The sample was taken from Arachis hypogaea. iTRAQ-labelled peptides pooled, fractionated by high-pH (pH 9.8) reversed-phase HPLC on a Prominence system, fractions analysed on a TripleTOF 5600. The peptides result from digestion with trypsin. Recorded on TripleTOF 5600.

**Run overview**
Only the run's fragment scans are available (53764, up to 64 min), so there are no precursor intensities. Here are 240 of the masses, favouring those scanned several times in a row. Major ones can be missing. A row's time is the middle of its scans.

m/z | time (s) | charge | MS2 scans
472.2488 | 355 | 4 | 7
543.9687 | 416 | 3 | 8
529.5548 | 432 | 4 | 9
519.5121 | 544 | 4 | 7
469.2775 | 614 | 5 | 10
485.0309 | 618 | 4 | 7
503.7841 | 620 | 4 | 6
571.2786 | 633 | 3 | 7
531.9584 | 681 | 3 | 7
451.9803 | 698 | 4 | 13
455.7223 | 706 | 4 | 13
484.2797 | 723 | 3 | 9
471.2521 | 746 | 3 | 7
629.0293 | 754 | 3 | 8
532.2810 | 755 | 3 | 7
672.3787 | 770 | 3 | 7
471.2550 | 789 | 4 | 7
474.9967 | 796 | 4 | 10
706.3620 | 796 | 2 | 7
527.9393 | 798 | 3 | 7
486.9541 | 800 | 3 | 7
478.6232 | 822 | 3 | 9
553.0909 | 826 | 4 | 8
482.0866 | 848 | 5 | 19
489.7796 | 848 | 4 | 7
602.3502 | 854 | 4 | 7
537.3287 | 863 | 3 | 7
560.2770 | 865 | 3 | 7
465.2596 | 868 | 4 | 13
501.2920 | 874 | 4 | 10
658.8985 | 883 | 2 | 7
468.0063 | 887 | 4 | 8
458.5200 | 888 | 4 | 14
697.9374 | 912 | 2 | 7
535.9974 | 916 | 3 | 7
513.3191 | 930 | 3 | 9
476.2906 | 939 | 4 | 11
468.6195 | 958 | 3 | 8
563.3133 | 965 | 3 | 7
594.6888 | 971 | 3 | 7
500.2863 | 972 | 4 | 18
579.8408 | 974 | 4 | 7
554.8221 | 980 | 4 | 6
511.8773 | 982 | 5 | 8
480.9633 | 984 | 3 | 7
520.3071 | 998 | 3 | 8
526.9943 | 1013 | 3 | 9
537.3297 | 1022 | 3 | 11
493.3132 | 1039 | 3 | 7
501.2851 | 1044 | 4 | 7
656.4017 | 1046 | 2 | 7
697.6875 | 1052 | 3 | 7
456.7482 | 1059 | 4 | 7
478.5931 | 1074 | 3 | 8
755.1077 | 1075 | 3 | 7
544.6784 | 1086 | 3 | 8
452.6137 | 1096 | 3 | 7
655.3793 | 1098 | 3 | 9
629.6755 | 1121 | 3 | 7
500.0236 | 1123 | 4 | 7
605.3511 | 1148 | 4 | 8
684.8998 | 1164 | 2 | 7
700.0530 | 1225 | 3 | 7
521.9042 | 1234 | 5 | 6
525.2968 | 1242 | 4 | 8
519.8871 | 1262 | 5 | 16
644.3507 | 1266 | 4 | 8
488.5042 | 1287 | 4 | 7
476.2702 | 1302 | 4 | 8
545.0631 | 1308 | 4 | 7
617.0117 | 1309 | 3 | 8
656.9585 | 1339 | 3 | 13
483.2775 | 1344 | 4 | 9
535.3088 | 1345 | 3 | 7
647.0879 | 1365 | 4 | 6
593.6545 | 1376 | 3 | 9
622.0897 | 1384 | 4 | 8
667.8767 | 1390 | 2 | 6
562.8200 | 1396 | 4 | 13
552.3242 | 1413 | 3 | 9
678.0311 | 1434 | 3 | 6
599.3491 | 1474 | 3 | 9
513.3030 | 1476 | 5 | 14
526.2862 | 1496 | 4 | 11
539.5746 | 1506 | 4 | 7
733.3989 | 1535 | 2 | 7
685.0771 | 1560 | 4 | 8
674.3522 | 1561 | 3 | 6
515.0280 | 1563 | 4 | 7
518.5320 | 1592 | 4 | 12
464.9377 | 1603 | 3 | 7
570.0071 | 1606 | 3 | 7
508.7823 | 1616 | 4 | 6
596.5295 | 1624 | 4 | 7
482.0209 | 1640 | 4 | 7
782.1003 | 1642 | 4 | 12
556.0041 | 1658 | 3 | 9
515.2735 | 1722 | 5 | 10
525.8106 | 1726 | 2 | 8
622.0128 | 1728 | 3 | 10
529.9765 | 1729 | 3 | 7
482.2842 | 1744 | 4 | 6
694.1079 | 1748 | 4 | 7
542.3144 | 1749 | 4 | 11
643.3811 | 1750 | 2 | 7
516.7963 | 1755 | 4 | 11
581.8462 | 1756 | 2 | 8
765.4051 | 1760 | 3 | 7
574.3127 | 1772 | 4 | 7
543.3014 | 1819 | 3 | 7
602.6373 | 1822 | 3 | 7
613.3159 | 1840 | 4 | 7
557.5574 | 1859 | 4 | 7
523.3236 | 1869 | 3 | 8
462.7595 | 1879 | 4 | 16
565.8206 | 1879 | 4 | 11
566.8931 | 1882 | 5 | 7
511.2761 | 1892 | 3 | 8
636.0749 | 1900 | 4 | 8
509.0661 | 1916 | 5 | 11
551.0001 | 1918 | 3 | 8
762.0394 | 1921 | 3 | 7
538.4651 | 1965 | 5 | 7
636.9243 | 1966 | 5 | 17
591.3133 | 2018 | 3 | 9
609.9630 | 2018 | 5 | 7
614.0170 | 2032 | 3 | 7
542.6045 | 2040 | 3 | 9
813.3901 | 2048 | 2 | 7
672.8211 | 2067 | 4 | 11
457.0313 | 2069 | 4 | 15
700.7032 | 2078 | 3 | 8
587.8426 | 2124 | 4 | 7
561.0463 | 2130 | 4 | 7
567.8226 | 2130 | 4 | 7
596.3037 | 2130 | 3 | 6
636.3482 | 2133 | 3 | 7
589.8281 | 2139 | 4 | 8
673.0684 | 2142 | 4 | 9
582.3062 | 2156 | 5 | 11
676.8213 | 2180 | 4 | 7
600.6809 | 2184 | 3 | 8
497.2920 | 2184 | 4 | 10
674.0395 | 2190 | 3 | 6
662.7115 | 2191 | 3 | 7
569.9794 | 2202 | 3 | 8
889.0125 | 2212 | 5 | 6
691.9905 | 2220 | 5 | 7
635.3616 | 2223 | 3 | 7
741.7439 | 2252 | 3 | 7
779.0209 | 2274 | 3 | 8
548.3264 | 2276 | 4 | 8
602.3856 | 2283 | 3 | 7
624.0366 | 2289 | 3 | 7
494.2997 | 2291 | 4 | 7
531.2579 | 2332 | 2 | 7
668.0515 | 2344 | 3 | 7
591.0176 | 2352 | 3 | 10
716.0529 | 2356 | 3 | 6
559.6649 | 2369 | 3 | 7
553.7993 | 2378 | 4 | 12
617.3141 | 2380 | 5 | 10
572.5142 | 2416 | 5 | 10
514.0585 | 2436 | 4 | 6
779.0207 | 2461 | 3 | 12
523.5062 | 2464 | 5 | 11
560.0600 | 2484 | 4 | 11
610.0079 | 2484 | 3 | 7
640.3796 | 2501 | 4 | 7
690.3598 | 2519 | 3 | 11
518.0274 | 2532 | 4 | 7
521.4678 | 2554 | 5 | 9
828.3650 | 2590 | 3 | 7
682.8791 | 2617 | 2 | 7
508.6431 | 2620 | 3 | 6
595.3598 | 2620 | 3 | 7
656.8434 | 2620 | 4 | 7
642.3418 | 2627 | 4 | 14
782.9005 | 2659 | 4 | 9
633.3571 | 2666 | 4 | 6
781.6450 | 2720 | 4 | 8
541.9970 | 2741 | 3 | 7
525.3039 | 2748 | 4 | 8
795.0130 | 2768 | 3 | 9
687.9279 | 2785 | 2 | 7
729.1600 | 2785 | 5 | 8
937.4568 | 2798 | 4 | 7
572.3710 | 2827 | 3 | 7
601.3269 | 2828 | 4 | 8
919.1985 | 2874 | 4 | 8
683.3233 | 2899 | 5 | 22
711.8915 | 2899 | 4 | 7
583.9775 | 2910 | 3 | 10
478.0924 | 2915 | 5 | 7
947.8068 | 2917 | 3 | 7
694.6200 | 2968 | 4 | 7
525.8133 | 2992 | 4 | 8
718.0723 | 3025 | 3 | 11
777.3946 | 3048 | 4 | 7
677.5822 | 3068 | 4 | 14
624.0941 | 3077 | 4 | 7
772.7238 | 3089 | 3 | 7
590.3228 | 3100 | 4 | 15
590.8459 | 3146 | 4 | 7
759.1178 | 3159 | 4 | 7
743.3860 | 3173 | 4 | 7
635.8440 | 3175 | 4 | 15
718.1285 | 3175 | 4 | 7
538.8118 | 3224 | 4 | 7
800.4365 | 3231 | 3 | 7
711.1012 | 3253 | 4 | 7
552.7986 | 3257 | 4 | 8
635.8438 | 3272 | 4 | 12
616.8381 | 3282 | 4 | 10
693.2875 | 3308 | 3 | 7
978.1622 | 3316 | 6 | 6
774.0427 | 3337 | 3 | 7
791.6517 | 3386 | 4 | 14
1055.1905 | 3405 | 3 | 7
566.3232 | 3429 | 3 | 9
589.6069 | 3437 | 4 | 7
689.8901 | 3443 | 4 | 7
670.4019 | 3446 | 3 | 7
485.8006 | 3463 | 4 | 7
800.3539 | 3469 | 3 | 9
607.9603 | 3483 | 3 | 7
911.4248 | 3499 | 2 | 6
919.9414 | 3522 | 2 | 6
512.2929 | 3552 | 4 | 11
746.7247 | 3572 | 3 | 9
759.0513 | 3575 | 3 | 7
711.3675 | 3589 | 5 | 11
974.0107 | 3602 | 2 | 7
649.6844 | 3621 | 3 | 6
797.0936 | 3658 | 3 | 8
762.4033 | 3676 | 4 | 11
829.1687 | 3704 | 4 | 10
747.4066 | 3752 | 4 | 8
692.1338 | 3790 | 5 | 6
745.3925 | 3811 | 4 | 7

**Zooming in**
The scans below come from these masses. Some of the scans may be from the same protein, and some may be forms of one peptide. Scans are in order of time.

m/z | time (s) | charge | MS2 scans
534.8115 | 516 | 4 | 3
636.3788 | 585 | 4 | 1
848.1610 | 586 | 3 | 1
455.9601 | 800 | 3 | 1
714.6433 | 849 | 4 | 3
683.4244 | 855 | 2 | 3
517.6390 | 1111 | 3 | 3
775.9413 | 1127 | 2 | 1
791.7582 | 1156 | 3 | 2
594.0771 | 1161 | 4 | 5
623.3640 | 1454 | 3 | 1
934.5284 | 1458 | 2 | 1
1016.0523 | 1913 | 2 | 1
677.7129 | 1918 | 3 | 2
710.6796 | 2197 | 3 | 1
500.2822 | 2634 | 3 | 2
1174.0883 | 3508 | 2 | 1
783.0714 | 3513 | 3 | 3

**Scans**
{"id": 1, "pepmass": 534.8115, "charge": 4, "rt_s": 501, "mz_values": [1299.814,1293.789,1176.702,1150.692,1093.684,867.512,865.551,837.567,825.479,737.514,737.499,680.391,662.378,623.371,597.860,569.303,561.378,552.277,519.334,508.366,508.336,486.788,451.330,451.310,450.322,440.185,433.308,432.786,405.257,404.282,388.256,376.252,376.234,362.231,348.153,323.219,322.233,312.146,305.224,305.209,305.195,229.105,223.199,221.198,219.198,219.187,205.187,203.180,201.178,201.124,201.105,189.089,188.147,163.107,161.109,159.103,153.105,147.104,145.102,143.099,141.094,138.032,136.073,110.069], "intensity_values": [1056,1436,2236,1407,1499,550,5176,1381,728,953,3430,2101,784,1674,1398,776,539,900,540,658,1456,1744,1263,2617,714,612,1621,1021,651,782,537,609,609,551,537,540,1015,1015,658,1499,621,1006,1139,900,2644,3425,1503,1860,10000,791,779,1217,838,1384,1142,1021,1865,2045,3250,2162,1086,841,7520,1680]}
Proposed peptide: [+304.2054]-K[+304.2054]QPMTVYGDGK[+304.2054] [0.98]
From: UDP-glucuronate decarboxylase (Ahy_B02g059179, A0A445AG99)
Peak labels: 433.308 = y_1-H2O; 451.310 = y_1; 508.336 = y_2; 597.860 = b_5(2+); 623.371 = y_3; 662.378 = y_4-H2O; 680.391 = y_4; 737.514 = b_1; 837.567 = a_2; 1093.684 = b_4; 1176.702 = b_5-H2O; 1293.789 = b_6

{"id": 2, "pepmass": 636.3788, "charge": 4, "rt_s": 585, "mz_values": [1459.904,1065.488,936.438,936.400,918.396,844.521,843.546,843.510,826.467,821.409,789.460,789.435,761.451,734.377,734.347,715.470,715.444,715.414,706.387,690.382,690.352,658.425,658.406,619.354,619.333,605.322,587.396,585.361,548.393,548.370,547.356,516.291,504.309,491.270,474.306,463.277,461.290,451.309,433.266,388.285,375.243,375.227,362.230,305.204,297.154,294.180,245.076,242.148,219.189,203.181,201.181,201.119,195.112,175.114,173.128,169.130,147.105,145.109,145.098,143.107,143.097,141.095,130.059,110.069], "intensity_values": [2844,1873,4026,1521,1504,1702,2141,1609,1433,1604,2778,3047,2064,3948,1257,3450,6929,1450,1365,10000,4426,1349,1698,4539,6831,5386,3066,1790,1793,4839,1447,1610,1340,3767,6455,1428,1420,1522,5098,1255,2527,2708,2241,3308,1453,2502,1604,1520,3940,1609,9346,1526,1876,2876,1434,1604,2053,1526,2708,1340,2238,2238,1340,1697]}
Proposed peptide: [+304.2054]-QADAVPPVPSK[+304.2054]PAQPK[+304.2054] [0.90]
From: Elongation factor 1-gamma (Ahy_A02g008663, A0A445EF60)
Peak labels: 433.266 = b_1; 504.309 = b_2; 548.370 = y_2; 585.361 = y_11(3+); 619.333 = b_3; 690.382 = b_4; 789.435 = b_5; 844.521 = y_5
Probably co-isolated: [+304.2054]-GENESDEQGAIVTVR, 3+, precursor 636.66. Ions: 474.306 = y_4; 605.322 = b_3; 658.425 = y_6; 715.444 = y_7

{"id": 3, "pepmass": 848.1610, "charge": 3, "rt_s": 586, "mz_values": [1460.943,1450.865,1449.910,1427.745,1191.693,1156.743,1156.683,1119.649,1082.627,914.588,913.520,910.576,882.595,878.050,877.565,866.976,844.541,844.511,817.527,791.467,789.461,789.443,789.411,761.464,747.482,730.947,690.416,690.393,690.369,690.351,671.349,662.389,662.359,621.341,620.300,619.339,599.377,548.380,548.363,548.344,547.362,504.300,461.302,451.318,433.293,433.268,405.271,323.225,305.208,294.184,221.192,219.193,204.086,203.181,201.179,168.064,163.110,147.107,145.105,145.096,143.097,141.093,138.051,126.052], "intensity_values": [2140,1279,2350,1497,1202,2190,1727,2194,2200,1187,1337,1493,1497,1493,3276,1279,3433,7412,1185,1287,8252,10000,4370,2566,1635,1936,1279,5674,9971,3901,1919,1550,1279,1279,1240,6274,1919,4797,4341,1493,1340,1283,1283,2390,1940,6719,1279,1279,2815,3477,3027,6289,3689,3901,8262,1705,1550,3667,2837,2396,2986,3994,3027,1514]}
Same neutral mass as scan 2, at another charge and at about the same time. Recurring here: scan 2's b_1, b_2, b_3, b_4, b_5, y_2 and y_5.
Proposed peptide: [+304.2054]-QADAVPPVPSK[+304.2054]PAQPK[+304.2054] [0.99]
From: Elongation factor 1-gamma (Ahy_A02g008663, A0A445EF60)
Peak labels: 405.271 = a_1; 433.268 = b_1; 451.318 = y_1; 504.300 = b_2; 548.363 = y_2; 619.339 = b_3; 690.369 = b_4; 730.947 = y_8(2+); 789.443 = b_5; 844.511 = y_5; 1082.627 = b_8

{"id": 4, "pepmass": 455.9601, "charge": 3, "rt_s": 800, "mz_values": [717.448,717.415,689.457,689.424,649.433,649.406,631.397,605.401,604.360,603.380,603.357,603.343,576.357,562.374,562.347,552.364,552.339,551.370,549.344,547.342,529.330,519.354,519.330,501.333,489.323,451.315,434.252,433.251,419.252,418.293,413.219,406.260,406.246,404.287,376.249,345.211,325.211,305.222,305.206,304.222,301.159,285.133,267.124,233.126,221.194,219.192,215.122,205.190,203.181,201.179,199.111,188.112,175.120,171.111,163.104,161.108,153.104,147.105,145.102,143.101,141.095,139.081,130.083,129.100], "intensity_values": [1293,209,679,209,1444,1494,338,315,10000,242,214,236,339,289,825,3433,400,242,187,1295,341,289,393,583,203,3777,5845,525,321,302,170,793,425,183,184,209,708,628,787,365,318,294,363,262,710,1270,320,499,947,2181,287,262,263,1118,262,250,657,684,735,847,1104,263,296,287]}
Proposed peptide: [+304.2054]-ELGIPTK[+304.2054] [0.90] / [+304.2054]-EIGIPTK[+304.2054] [0.10]
Mass alone cannot separate the I and L versions.
From: MPN domain-containing protein (Ahy_A07g031978, A0A445C5K9)
Peak labels (best match): 171.111 = internal-LG; 325.211 = y_3(2+); 406.260 = a_1; 434.252 = b_1; 451.315 = y_1; 529.330 = b_2-H2O; 547.342 = b_2; 552.364 = y_2; 576.357 = a_3; 604.360 = b_3; 631.397 = y_3-H2O; 649.406 = y_3; 717.448 = b_4

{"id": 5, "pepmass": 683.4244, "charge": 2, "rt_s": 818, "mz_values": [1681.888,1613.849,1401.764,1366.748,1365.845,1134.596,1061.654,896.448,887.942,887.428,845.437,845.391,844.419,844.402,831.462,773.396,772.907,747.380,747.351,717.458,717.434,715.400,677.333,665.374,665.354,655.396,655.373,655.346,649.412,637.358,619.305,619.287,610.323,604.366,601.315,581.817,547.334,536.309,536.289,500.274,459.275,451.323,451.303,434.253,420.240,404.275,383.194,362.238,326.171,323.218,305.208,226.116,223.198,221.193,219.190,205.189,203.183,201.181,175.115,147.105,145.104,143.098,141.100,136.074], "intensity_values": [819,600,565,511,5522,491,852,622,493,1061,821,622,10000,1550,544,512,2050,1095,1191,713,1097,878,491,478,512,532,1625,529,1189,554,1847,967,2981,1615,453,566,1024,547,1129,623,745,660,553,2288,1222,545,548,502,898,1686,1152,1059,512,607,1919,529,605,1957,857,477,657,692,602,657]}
Same neutral mass as scan 4, in a different charge state and at about the same time. The peaks in common include that scan's b_1, b_2, b_3, b_4, y_1 and y_3.
Proposed peptide: [+304.2054]-ELGIPTK[+304.2054] [0.80] / [+304.2054]-EIGIPTK[+304.2054] [0.05]
Mass alone cannot separate the I and L versions.
From: MPN domain-containing protein (Ahy_A07g031978, A0A445C5K9)
Peak labels (best match): 305.208 = intact tag; 434.253 = b_1; 451.323 = y_1; 547.334 = b_2; 604.366 = b_3; 649.412 = y_3; 717.434 = b_4; 1365.845 = precursor

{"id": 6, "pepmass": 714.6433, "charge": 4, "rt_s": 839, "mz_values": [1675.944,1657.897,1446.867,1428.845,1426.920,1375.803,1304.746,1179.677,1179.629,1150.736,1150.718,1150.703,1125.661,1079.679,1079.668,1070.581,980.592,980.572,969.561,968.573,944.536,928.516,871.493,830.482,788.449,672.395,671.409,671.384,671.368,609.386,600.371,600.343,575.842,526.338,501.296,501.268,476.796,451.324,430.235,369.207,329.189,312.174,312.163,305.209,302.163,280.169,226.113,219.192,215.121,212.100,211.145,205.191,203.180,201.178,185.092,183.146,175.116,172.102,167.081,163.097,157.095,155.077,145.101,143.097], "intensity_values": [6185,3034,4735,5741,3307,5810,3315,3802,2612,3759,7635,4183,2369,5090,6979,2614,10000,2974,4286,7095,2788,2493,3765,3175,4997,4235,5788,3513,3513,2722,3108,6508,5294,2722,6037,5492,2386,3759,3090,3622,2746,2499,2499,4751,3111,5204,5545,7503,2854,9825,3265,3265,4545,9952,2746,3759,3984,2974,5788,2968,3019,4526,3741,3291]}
Proposed peptide: [+304.2054]-K[+304.2054]NEVAPGAAETPNPSLAVATPGR [0.99]
From: H15 domain-containing protein (Ahy_B05g075290, A0A444Z0V8)
Peak labels: 175.116 = y_1; 305.209 = intact tag; 312.163 = y_3-NH3; 329.189 = y_3; 430.235 = y_4; 501.268 = y_5; 575.842 = b_5(2+); 600.343 = y_6; 671.384 = y_7; 788.449 = b_10(2+); 871.493 = y_9; 944.536 = b_13(2+); 980.592 = b_3; 1079.668 = b_4; 1150.703 = b_5; 1179.629 = y_12; 1304.746 = b_7; 1375.803 = b_8; 1428.845 = b_9-H2O; 1446.867 = b_9

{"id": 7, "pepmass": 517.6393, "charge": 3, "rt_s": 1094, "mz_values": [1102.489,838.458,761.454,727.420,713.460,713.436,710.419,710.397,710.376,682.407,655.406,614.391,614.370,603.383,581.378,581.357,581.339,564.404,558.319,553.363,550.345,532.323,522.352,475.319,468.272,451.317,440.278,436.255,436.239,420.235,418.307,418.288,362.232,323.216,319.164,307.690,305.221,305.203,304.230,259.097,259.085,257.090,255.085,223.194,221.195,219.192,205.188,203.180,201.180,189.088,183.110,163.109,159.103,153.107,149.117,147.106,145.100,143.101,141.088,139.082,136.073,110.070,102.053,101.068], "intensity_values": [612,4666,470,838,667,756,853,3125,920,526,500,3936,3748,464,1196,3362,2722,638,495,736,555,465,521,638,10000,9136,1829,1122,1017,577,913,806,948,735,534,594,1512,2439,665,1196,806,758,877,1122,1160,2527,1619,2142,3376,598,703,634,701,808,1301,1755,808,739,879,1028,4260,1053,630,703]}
Proposed peptide: [+304.2054]-YIEQVYK[+304.2054] [0.99]
From: H15 domain-containing protein (Ahy_B05g075290, A0A444Z0V8)
Peak labels: 102.053 = E immonium; 136.073 = Y immonium; 307.690 = y_2(2+); 440.278 = a_1; 451.317 = y_1; 468.272 = b_1; 553.363 = a_2; 581.357 = b_2; 614.391 = y_2; 682.407 = a_3; 710.397 = b_3; 713.460 = y_3; 838.458 = b_4

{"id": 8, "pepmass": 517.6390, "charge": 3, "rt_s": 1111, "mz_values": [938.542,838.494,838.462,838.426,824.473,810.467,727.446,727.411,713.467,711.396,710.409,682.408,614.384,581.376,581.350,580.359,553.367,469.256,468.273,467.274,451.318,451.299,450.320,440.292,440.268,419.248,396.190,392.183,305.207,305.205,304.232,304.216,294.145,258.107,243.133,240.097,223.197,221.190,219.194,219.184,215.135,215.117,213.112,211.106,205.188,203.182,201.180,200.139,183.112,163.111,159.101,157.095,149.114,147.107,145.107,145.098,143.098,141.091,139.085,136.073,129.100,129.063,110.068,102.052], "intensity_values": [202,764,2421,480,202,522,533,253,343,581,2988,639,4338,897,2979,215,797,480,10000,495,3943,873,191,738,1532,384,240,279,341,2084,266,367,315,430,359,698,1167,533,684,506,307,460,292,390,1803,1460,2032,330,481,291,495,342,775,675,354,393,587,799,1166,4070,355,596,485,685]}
Same precursor as scan 7 and at about the same time. Shared peaks include scan 7's b_1, b_2, b_3, b_4, y_1 and y_2.
Proposed peptide: [+304.2054]-YIEQVYK[+304.2054] [0.99]
From: H15 domain-containing protein (Ahy_B05g075290, A0A444Z0V8)
Peak labels: 240.097 = internal-EQ-H2O; 243.133 = internal-IE; 258.107 = internal-EQ; 451.318 = y_1; 468.273 = b_1; 553.367 = a_2; 581.350 = b_2; 614.384 = y_2; 682.408 = a_3; 710.409 = b_3; 810.467 = a_4; 824.473 = y_4-NH3; 838.462 = b_4

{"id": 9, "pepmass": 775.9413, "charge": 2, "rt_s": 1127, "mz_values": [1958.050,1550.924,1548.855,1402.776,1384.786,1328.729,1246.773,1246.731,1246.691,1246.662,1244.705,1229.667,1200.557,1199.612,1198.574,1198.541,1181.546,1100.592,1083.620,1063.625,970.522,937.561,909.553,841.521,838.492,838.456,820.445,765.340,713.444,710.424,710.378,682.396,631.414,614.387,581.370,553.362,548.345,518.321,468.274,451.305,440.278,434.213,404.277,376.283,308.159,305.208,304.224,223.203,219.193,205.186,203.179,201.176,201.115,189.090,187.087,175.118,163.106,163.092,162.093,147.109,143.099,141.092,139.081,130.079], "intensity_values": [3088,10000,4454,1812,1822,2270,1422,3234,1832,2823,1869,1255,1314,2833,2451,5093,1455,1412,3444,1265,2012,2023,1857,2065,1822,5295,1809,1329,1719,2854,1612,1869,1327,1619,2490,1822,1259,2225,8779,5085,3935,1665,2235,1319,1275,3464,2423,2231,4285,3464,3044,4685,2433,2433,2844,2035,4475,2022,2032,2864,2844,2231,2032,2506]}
The same neutral mass as scan 8, at another charge and at about the same time. Shared peaks include scan 8's b_1, b_4 and y_2.
Proposed peptide: [+304.2054]-YIEQVYK[+304.2054] [0.99]
From: H15 domain-containing protein (Ahy_B05g075290, A0A444Z0V8)
Peak labels: 440.278 = a_1; 468.274 = b_1; 553.362 = a_2; 581.370 = b_2; 614.387 = y_2; 682.396 = a_3; 713.444 = y_3; 820.445 = b_4-H2O; 838.456 = b_4; 841.521 = y_4; 1083.620 = y_6; 1100.592 = b_6

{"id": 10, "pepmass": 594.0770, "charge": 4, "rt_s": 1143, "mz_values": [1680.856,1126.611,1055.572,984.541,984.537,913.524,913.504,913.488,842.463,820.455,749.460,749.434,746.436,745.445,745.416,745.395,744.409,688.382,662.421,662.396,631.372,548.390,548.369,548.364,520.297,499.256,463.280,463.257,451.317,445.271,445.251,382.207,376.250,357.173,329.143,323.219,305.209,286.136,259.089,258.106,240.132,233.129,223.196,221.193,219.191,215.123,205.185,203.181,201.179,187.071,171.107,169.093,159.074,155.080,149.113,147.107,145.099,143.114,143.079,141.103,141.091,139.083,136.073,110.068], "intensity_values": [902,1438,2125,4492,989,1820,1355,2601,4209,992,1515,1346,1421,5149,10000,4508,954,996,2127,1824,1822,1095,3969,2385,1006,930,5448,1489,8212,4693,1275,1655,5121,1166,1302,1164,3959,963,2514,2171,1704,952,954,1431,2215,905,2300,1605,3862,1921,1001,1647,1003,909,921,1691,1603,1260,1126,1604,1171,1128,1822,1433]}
Proposed peptide: [+304.2054]-ASPAGGPAAAAVADAAASGGPK[+304.2054] [0.99]
From: H15 domain-containing protein (Ahy_B05g075290, A0A444Z0V8)
Peak labels: 143.079 = internal-AA; 155.080 = internal-GP; 159.074 = internal-AS; 187.071 = internal-AD; 240.132 = internal-PAA; 258.106 = internal-ADA; 305.209 = intact tag; 329.143 = internal-ADAA; 357.173 = internal-AVAD; 376.250 = b_1; 382.207 = internal-PAAAA; 445.271 = b_2-H2O; 451.317 = y_1; 463.280 = b_2; 548.369 = y_2; 631.372 = b_4; 662.421 = y_4; 688.382 = b_5; 745.416 = b_6; 749.434 = y_5; 842.463 = b_7; 913.504 = b_8; 984.541 = b_9; 1055.572 = b_10; 1126.611 = b_11

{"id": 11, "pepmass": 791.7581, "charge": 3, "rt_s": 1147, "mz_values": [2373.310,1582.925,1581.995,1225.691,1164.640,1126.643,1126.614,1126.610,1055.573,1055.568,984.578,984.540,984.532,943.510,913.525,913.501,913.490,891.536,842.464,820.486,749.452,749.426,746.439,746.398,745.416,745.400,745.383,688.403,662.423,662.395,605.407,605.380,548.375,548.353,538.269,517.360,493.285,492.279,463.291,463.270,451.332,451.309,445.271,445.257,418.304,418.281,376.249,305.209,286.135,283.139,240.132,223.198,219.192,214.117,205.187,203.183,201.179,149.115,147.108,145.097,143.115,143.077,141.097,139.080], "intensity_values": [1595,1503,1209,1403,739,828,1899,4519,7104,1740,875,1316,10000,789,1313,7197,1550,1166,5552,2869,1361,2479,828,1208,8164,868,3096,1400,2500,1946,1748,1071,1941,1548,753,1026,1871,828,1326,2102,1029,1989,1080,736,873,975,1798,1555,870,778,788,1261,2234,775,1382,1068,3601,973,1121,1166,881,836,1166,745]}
Same neutral mass as scan 10, in a different charge state and at about the same time. Recurring here: that scan's b_7, b_8, b_9, b_10, b_11, y_2, y_4 and y_5.
Proposed peptide: [+304.2054]-ASPAGGPAAAAVADAAASGGPK[+304.2054] [0.99]
From: H15 domain-containing protein (Ahy_B05g075290, A0A444Z0V8)
Peak labels: 214.117 = internal-AAA; 283.139 = internal-PAGG; 376.249 = b_1; 445.271 = b_2-H2O; 548.375 = y_2; 662.423 = y_4; 688.403 = b_5; 745.416 = b_6; 749.452 = y_5; 820.486 = y_6; 842.464 = b_7; 891.536 = y_7; 913.501 = b_8; 984.540 = b_9; 1055.573 = b_10; 1126.614 = b_11; 1225.691 = b_12; 2373.310 = precursor

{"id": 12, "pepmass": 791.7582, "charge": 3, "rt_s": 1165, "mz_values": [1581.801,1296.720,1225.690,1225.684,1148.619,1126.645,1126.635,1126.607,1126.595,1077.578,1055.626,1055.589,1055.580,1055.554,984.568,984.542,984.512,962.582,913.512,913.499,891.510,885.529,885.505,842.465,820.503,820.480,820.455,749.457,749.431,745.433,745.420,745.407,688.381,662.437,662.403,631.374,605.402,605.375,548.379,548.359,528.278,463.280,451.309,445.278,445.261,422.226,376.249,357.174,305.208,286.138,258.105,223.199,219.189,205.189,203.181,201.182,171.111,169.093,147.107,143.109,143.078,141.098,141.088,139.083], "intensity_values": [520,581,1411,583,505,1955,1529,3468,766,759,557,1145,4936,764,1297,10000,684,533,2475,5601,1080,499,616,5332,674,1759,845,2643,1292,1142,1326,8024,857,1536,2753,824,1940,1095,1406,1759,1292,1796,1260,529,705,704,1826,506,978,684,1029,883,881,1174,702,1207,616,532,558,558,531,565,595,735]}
Same precursor as scan 11 and at about the same time. Recurring here: that scan's b_8, b_9, b_10, b_11, b_12, y_2, y_5 and y_6.
Proposed peptide: [+304.2054]-ASPAGGPAAAAVADAAASGGPK[+304.2054] [0.99]
From: H15 domain-containing protein (Ahy_B05g075290, A0A444Z0V8)
Peak labels: 171.111 = internal-AV; 286.138 = internal-VAD; 357.174 = internal-AVAD; 376.249 = b_1; 445.278 = b_2-H2O; 463.280 = b_2; 548.379 = y_2; 605.402 = y_3; 631.374 = b_4; 662.403 = y_4; 688.381 = b_5; 745.420 = b_6; 749.457 = y_5; 820.480 = y_6; 842.465 = b_7; 885.505 = a_8; 891.510 = y_7; 913.499 = b_8; 984.542 = b_9; 1055.580 = b_10; 1077.578 = y_9; 1126.607 = b_11; 1148.619 = y_10; 1225.684 = b_12; 1296.720 = b_13

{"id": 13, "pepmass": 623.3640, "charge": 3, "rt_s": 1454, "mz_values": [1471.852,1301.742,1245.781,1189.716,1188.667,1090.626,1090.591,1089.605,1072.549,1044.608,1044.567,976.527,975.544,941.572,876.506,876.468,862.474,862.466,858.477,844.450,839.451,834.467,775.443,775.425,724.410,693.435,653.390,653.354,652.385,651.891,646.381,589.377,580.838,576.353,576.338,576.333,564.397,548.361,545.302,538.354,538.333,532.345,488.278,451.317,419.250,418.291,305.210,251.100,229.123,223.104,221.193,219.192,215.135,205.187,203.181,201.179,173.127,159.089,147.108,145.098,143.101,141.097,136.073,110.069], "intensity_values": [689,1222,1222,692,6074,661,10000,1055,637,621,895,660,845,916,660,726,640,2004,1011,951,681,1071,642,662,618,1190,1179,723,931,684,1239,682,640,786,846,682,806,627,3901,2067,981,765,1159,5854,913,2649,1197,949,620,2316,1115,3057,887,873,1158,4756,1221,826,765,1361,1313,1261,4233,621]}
Proposed peptide: [+304.2054]-LNNETVSIELK[+304.2054] [0.99]
From: Small nuclear ribonucleoprotein Sm D1 (Ahy_A06g026517, A0A445CKR6)
Peak labels: 305.210 = intact tag; 418.291 = b_1; 451.317 = y_1; 532.345 = b_2; 538.333 = y_7-H2O(2+); 564.397 = y_2; 646.381 = b_3; 693.435 = y_3; 775.425 = b_4; 858.477 = b_5-H2O; 876.468 = b_5; 975.544 = b_6; 1044.567 = b_7-H2O

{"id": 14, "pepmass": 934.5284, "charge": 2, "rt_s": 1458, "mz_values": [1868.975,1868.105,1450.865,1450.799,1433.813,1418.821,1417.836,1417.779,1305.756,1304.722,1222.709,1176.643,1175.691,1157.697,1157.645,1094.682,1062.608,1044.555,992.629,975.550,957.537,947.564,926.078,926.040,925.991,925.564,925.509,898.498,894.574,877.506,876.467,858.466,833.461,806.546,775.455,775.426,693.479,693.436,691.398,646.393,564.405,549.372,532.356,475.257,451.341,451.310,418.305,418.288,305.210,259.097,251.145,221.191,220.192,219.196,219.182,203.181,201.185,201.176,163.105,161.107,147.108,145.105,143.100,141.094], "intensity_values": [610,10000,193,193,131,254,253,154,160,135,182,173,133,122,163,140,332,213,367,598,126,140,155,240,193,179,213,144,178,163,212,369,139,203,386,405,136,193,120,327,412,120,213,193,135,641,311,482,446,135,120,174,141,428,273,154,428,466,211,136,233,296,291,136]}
Same neutral mass as scan 13, in a different charge state and at about the same time. Shared peaks include scan 13's b_3, b_4, b_5, b_6, y_1, y_2 and y_3.
Proposed peptide: [+304.2054]-LNNETVSIELK[+304.2054] [0.99]
From: Small nuclear ribonucleoprotein Sm D1 (Ahy_A06g026517, A0A445CKR6)
Peak labels: 305.210 = intact tag; 451.310 = y_1; 564.405 = y_2; 646.393 = b_3; 693.436 = y_3; 775.426 = b_4; 858.466 = b_5-H2O; 876.467 = b_5; 925.564 = precursor-H2O(2+); 926.040 = precursor-NH3(2+); 957.537 = b_6-H2O; 975.550 = b_6; 992.629 = y_6; 1044.555 = b_7-H2O; 1157.645 = b_8-H2O; 1222.709 = y_8; 1304.722 = b_9; 1417.779 = b_10; 1450.799 = y_10

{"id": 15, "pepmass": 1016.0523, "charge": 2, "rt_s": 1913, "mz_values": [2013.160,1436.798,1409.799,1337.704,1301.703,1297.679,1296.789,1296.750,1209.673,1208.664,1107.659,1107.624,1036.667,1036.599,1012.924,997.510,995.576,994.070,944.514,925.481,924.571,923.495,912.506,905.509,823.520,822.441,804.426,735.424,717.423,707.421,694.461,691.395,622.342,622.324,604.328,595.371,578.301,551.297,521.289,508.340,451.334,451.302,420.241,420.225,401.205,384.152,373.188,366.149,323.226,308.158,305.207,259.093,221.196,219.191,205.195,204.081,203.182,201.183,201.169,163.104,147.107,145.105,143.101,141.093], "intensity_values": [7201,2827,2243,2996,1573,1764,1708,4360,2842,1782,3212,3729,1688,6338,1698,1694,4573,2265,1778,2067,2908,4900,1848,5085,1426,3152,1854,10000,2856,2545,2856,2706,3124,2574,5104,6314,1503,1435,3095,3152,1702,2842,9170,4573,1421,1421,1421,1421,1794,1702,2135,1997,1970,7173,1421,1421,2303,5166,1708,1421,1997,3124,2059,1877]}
Proposed peptide: [+304.2054]-DTTISTLATEVSGK[+304.2054] [0.99]
From: MPN domain-containing protein (Ahy_A07g031978, A0A445C5K9)
Peak labels: 401.205 = internal-ATEV; 420.241 = b_1; 508.340 = y_2; 521.289 = b_2; 595.371 = y_3; 604.328 = b_3-H2O; 622.342 = b_3; 707.421 = a_4; 735.424 = b_4; 804.426 = b_5-H2O; 822.441 = b_5; 923.495 = b_6; 995.576 = y_7; 1036.599 = b_7; 1107.624 = b_8; 1208.664 = b_9; 1296.750 = y_10; 1337.704 = b_10; 1409.799 = y_11; 1436.798 = b_11

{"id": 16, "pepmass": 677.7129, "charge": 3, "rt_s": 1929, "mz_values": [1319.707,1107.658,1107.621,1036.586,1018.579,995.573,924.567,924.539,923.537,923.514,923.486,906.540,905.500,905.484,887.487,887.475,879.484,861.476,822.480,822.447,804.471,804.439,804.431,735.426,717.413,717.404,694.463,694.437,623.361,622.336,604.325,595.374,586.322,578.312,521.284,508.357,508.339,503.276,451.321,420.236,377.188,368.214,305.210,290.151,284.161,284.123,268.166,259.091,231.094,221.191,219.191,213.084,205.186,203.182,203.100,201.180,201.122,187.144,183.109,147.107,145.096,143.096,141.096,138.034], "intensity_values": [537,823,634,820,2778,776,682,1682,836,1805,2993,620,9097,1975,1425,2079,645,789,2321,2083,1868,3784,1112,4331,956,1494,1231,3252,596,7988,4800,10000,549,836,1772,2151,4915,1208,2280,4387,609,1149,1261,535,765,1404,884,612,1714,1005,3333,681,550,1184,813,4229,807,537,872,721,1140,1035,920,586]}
The same neutral mass as scan 15, at another charge and at about the same time. The peaks in common include that scan's b_4, b_5, b_6, b_7, b_8, y_2, y_3 and y_7.
Proposed peptide: [+304.2054]-DTTISTLATEVSGK[+304.2054] [0.99]
From: MPN domain-containing protein (Ahy_A07g031978, A0A445C5K9)
Peak labels: 201.122 = internal-IS; 420.236 = b_1; 451.321 = y_1; 503.276 = b_2-H2O; 508.339 = y_2; 521.284 = b_2; 595.374 = y_3; 604.325 = b_3-H2O; 622.336 = b_3; 694.437 = y_4; 717.404 = b_4-H2O; 735.426 = b_4; 804.439 = b_5-H2O; 822.447 = b_5; 905.484 = b_6-H2O; 923.486 = b_6; 924.539 = y_6; 995.573 = y_7; 1018.579 = b_7-H2O; 1036.586 = b_7; 1107.621 = b_8; 1319.707 = b_10-H2O

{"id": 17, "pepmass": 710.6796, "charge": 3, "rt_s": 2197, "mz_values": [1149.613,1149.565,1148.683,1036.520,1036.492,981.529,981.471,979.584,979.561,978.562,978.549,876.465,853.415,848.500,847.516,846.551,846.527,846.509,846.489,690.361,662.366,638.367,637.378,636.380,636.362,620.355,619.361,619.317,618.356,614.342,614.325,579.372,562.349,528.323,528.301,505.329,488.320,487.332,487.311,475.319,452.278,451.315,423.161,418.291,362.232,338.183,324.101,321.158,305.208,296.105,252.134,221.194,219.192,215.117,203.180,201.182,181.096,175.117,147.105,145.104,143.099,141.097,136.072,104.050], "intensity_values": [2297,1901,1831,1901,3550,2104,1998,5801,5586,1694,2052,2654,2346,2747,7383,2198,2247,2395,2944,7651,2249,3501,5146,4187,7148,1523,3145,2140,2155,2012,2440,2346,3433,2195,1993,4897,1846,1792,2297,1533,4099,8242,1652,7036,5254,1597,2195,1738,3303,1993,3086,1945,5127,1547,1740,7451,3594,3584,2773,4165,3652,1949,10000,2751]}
Proposed peptide: [+304.2054]-GPC[+57.0215]AYQIC[+57.0215]YVYLYR [0.99]
From: Embryo-specific protein (DS421_19g675110, A0A6B9VHD9)
Peak labels: 175.117 = y_1; 321.158 = y_2-NH3; 338.183 = y_2; 362.232 = b_1; 614.325 = y_4; 619.317 = b_3; 690.361 = b_4; 853.415 = b_5; 876.465 = y_6; 981.471 = b_6; 1036.492 = y_7; 1149.565 = y_8

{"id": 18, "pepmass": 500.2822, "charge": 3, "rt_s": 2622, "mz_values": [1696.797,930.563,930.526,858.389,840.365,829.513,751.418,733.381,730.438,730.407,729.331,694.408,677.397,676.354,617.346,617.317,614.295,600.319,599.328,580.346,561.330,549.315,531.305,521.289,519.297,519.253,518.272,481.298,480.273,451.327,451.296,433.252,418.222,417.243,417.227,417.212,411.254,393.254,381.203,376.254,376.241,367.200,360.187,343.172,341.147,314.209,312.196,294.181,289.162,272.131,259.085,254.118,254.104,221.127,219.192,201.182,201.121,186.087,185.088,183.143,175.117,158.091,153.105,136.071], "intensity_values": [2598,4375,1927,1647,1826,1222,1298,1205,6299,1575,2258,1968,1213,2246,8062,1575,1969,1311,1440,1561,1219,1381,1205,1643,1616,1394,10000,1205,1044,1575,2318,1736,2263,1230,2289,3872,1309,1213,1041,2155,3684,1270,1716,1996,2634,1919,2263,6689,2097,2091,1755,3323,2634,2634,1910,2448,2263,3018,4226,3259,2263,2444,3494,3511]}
Proposed peptide: [+42.0106]-AASSPITVLVTGAGGR [0.90]
From: NAD(P)-binding domain-containing protein (Ahy_B02g060727, A0A445AJ72)
Peak labels: 158.091 = y_1-NH3; 175.117 = y_1; 186.087 = internal-GAG; 254.118 = b_3-H2O; 272.131 = y_3-NH3; 289.162 = y_3; 314.209 = internal-ITV; 341.147 = b_4-H2O; 343.172 = y_4-NH3; 417.227 = y_5; 518.272 = y_6; 599.328 = y_7-H2O; 600.319 = y_7-NH3; 617.346 = y_7; 730.407 = y_8; 930.526 = y_10

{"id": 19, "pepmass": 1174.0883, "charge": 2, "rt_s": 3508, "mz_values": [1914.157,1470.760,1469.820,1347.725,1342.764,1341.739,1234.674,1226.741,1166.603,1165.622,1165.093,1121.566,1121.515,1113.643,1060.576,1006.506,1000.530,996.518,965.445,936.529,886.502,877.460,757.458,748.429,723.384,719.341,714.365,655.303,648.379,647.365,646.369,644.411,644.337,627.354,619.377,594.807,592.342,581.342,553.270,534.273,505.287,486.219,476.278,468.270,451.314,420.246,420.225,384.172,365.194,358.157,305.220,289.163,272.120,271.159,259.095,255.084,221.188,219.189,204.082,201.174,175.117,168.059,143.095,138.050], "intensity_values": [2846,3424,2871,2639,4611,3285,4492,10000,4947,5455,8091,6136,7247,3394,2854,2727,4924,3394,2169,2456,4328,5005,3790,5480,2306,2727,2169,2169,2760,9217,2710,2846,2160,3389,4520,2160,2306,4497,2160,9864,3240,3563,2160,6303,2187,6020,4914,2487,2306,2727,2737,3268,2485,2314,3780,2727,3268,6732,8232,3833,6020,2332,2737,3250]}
Proposed peptide: [+304.2054]-DNITEEDLLNEINEIIR [0.99]
From: mRNA guanylyltransferase (Ahy_B02g061019, A0A445AK04)
Peak labels: 175.117 = y_1; 420.246 = b_1; 486.219 = internal-EINE; 534.273 = b_2; 619.377 = a_3; 627.354 = y_5-NH3; 647.365 = b_3; 748.429 = b_4; 757.458 = y_6; 877.460 = b_5; 886.502 = y_7; 1000.530 = y_8; 1006.506 = b_6; 1113.643 = y_9; 1121.515 = b_7; 1165.093 = precursor-H2O(2+); 1165.622 = precursor-NH3(2+); 1341.739 = y_11; 1470.760 = y_12

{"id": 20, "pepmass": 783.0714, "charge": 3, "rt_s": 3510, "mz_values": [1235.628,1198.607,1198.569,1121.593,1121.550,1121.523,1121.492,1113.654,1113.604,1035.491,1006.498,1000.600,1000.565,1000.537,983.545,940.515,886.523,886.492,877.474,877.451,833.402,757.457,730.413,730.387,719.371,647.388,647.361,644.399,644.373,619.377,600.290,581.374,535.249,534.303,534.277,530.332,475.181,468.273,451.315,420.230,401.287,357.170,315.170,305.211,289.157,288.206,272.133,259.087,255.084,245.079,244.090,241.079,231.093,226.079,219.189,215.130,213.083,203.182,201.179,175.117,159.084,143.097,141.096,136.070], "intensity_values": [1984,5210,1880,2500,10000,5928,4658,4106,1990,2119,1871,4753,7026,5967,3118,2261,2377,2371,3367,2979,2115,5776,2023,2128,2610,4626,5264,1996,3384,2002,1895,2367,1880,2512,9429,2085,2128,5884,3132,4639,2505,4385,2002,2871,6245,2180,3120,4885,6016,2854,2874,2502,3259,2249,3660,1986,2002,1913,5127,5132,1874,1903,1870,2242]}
The same neutral mass as scan 19, at another charge and at about the same time. Recurring here: that scan's b_3, b_5, b_6, b_7, y_1, y_6, y_7 and y_8.
Proposed peptide: [+304.2054]-DNITEEDLLNEINEIIR [0.99]
From: mRNA guanylyltransferase (Ahy_B02g061019, A0A445AK04)
Peak labels: 175.117 = y_1; 288.206 = y_2; 305.211 = intact tag; 401.287 = y_3; 530.332 = y_4; 534.277 = b_2; 619.377 = a_3; 644.373 = y_5; 647.361 = b_3; 730.413 = b_4-H2O; 757.457 = y_6; 877.451 = b_5; 886.492 = y_7; 1000.537 = y_8; 1006.498 = b_6; 1113.604 = y_9; 1121.523 = b_7

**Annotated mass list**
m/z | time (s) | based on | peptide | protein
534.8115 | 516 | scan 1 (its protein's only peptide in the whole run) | [+304.2054]-K[+304.2054]QPMTVYGDGK[+304.2054] | UDP-glucuronate decarboxylase (A0A445AG99) (rests on one peptide)
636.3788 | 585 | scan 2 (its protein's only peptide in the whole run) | [+304.2054]-QADAVPPVPSK[+304.2054]PAQPK[+304.2054] | Elongation factor 1-gamma (A0A445EF60) (rests on one peptide)
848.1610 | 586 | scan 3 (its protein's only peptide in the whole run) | [+304.2054]-QADAVPPVPSK[+304.2054]PAQPK[+304.2054] | Elongation factor 1-gamma (A0A445EF60) (rests on one peptide)
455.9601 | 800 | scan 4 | [+304.2054]-ELGIPTK[+304.2054] | MPN domain-containing protein (A0A445C5K9)
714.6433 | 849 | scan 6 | [+304.2054]-K[+304.2054]NEVAPGAAETPNPSLAVATPGR | H15 domain-containing protein (A0A444Z0V8)
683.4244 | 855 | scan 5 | [+304.2054]-ELGIPTK[+304.2054] (I or L uncertain) | MPN domain-containing protein (A0A445C5K9)
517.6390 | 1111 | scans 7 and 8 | [+304.2054]-YIEQVYK[+304.2054] | H15 domain-containing protein (A0A444Z0V8)
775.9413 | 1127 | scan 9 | [+304.2054]-YIEQVYK[+304.2054] | H15 domain-containing protein (A0A444Z0V8)
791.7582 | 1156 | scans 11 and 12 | [+304.2054]-ASPAGGPAAAAVADAAASGGPK[+304.2054] | H15 domain-containing protein (A0A444Z0V8)
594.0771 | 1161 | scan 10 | [+304.2054]-ASPAGGPAAAAVADAAASGGPK[+304.2054] | H15 domain-containing protein (A0A444Z0V8)
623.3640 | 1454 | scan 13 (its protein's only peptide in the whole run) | [+304.2054]-LNNETVSIELK[+304.2054] | Small nuclear ribonucleoprotein Sm D1 (A0A445CKR6) (rests on one peptide)
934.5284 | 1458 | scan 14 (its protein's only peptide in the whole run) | [+304.2054]-LNNETVSIELK[+304.2054] | Small nuclear ribonucleoprotein Sm D1 (A0A445CKR6) (rests on one peptide)
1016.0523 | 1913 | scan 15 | [+304.2054]-DTTISTLATEVSGK[+304.2054] | MPN domain-containing protein (A0A445C5K9)
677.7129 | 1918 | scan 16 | [+304.2054]-DTTISTLATEVSGK[+304.2054] | MPN domain-containing protein (A0A445C5K9)
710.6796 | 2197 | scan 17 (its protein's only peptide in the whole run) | [+304.2054]-GPC[+57.0215]AYQIC[+57.0215]YVYLYR | Embryo-specific protein (A0A6B9VHD9) (rests on one peptide)
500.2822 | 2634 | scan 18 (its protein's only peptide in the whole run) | [+42.0106]-AASSPITVLVTGAGGR | NAD(P)-binding domain-containing protein (A0A445AJ72) (rests on one peptide)
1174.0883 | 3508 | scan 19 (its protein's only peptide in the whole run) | [+304.2054]-DNITEEDLLNEINEIIR | mRNA guanylyltransferase (A0A445AK04) (rests on one peptide)
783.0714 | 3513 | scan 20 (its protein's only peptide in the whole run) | [+304.2054]-DNITEEDLLNEINEIIR | mRNA guanylyltransferase (A0A445AK04) (rests on one peptide)

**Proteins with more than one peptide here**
- Scans 4, 5, 15 and 16: 2 peptides of MPN domain-containing protein (Ahy_A07g031978, A0A445C5K9). These scans cover residues 200-206 and 252-265 of its 373 residues.
- Scans 6, 7, 8, 9, 10, 11 and 12: 3 peptides of H15 domain-containing protein (Ahy_B05g075290, A0A444Z0V8). These scans cover residues 79-85, 210-232 and 252-273 of its 529 residues.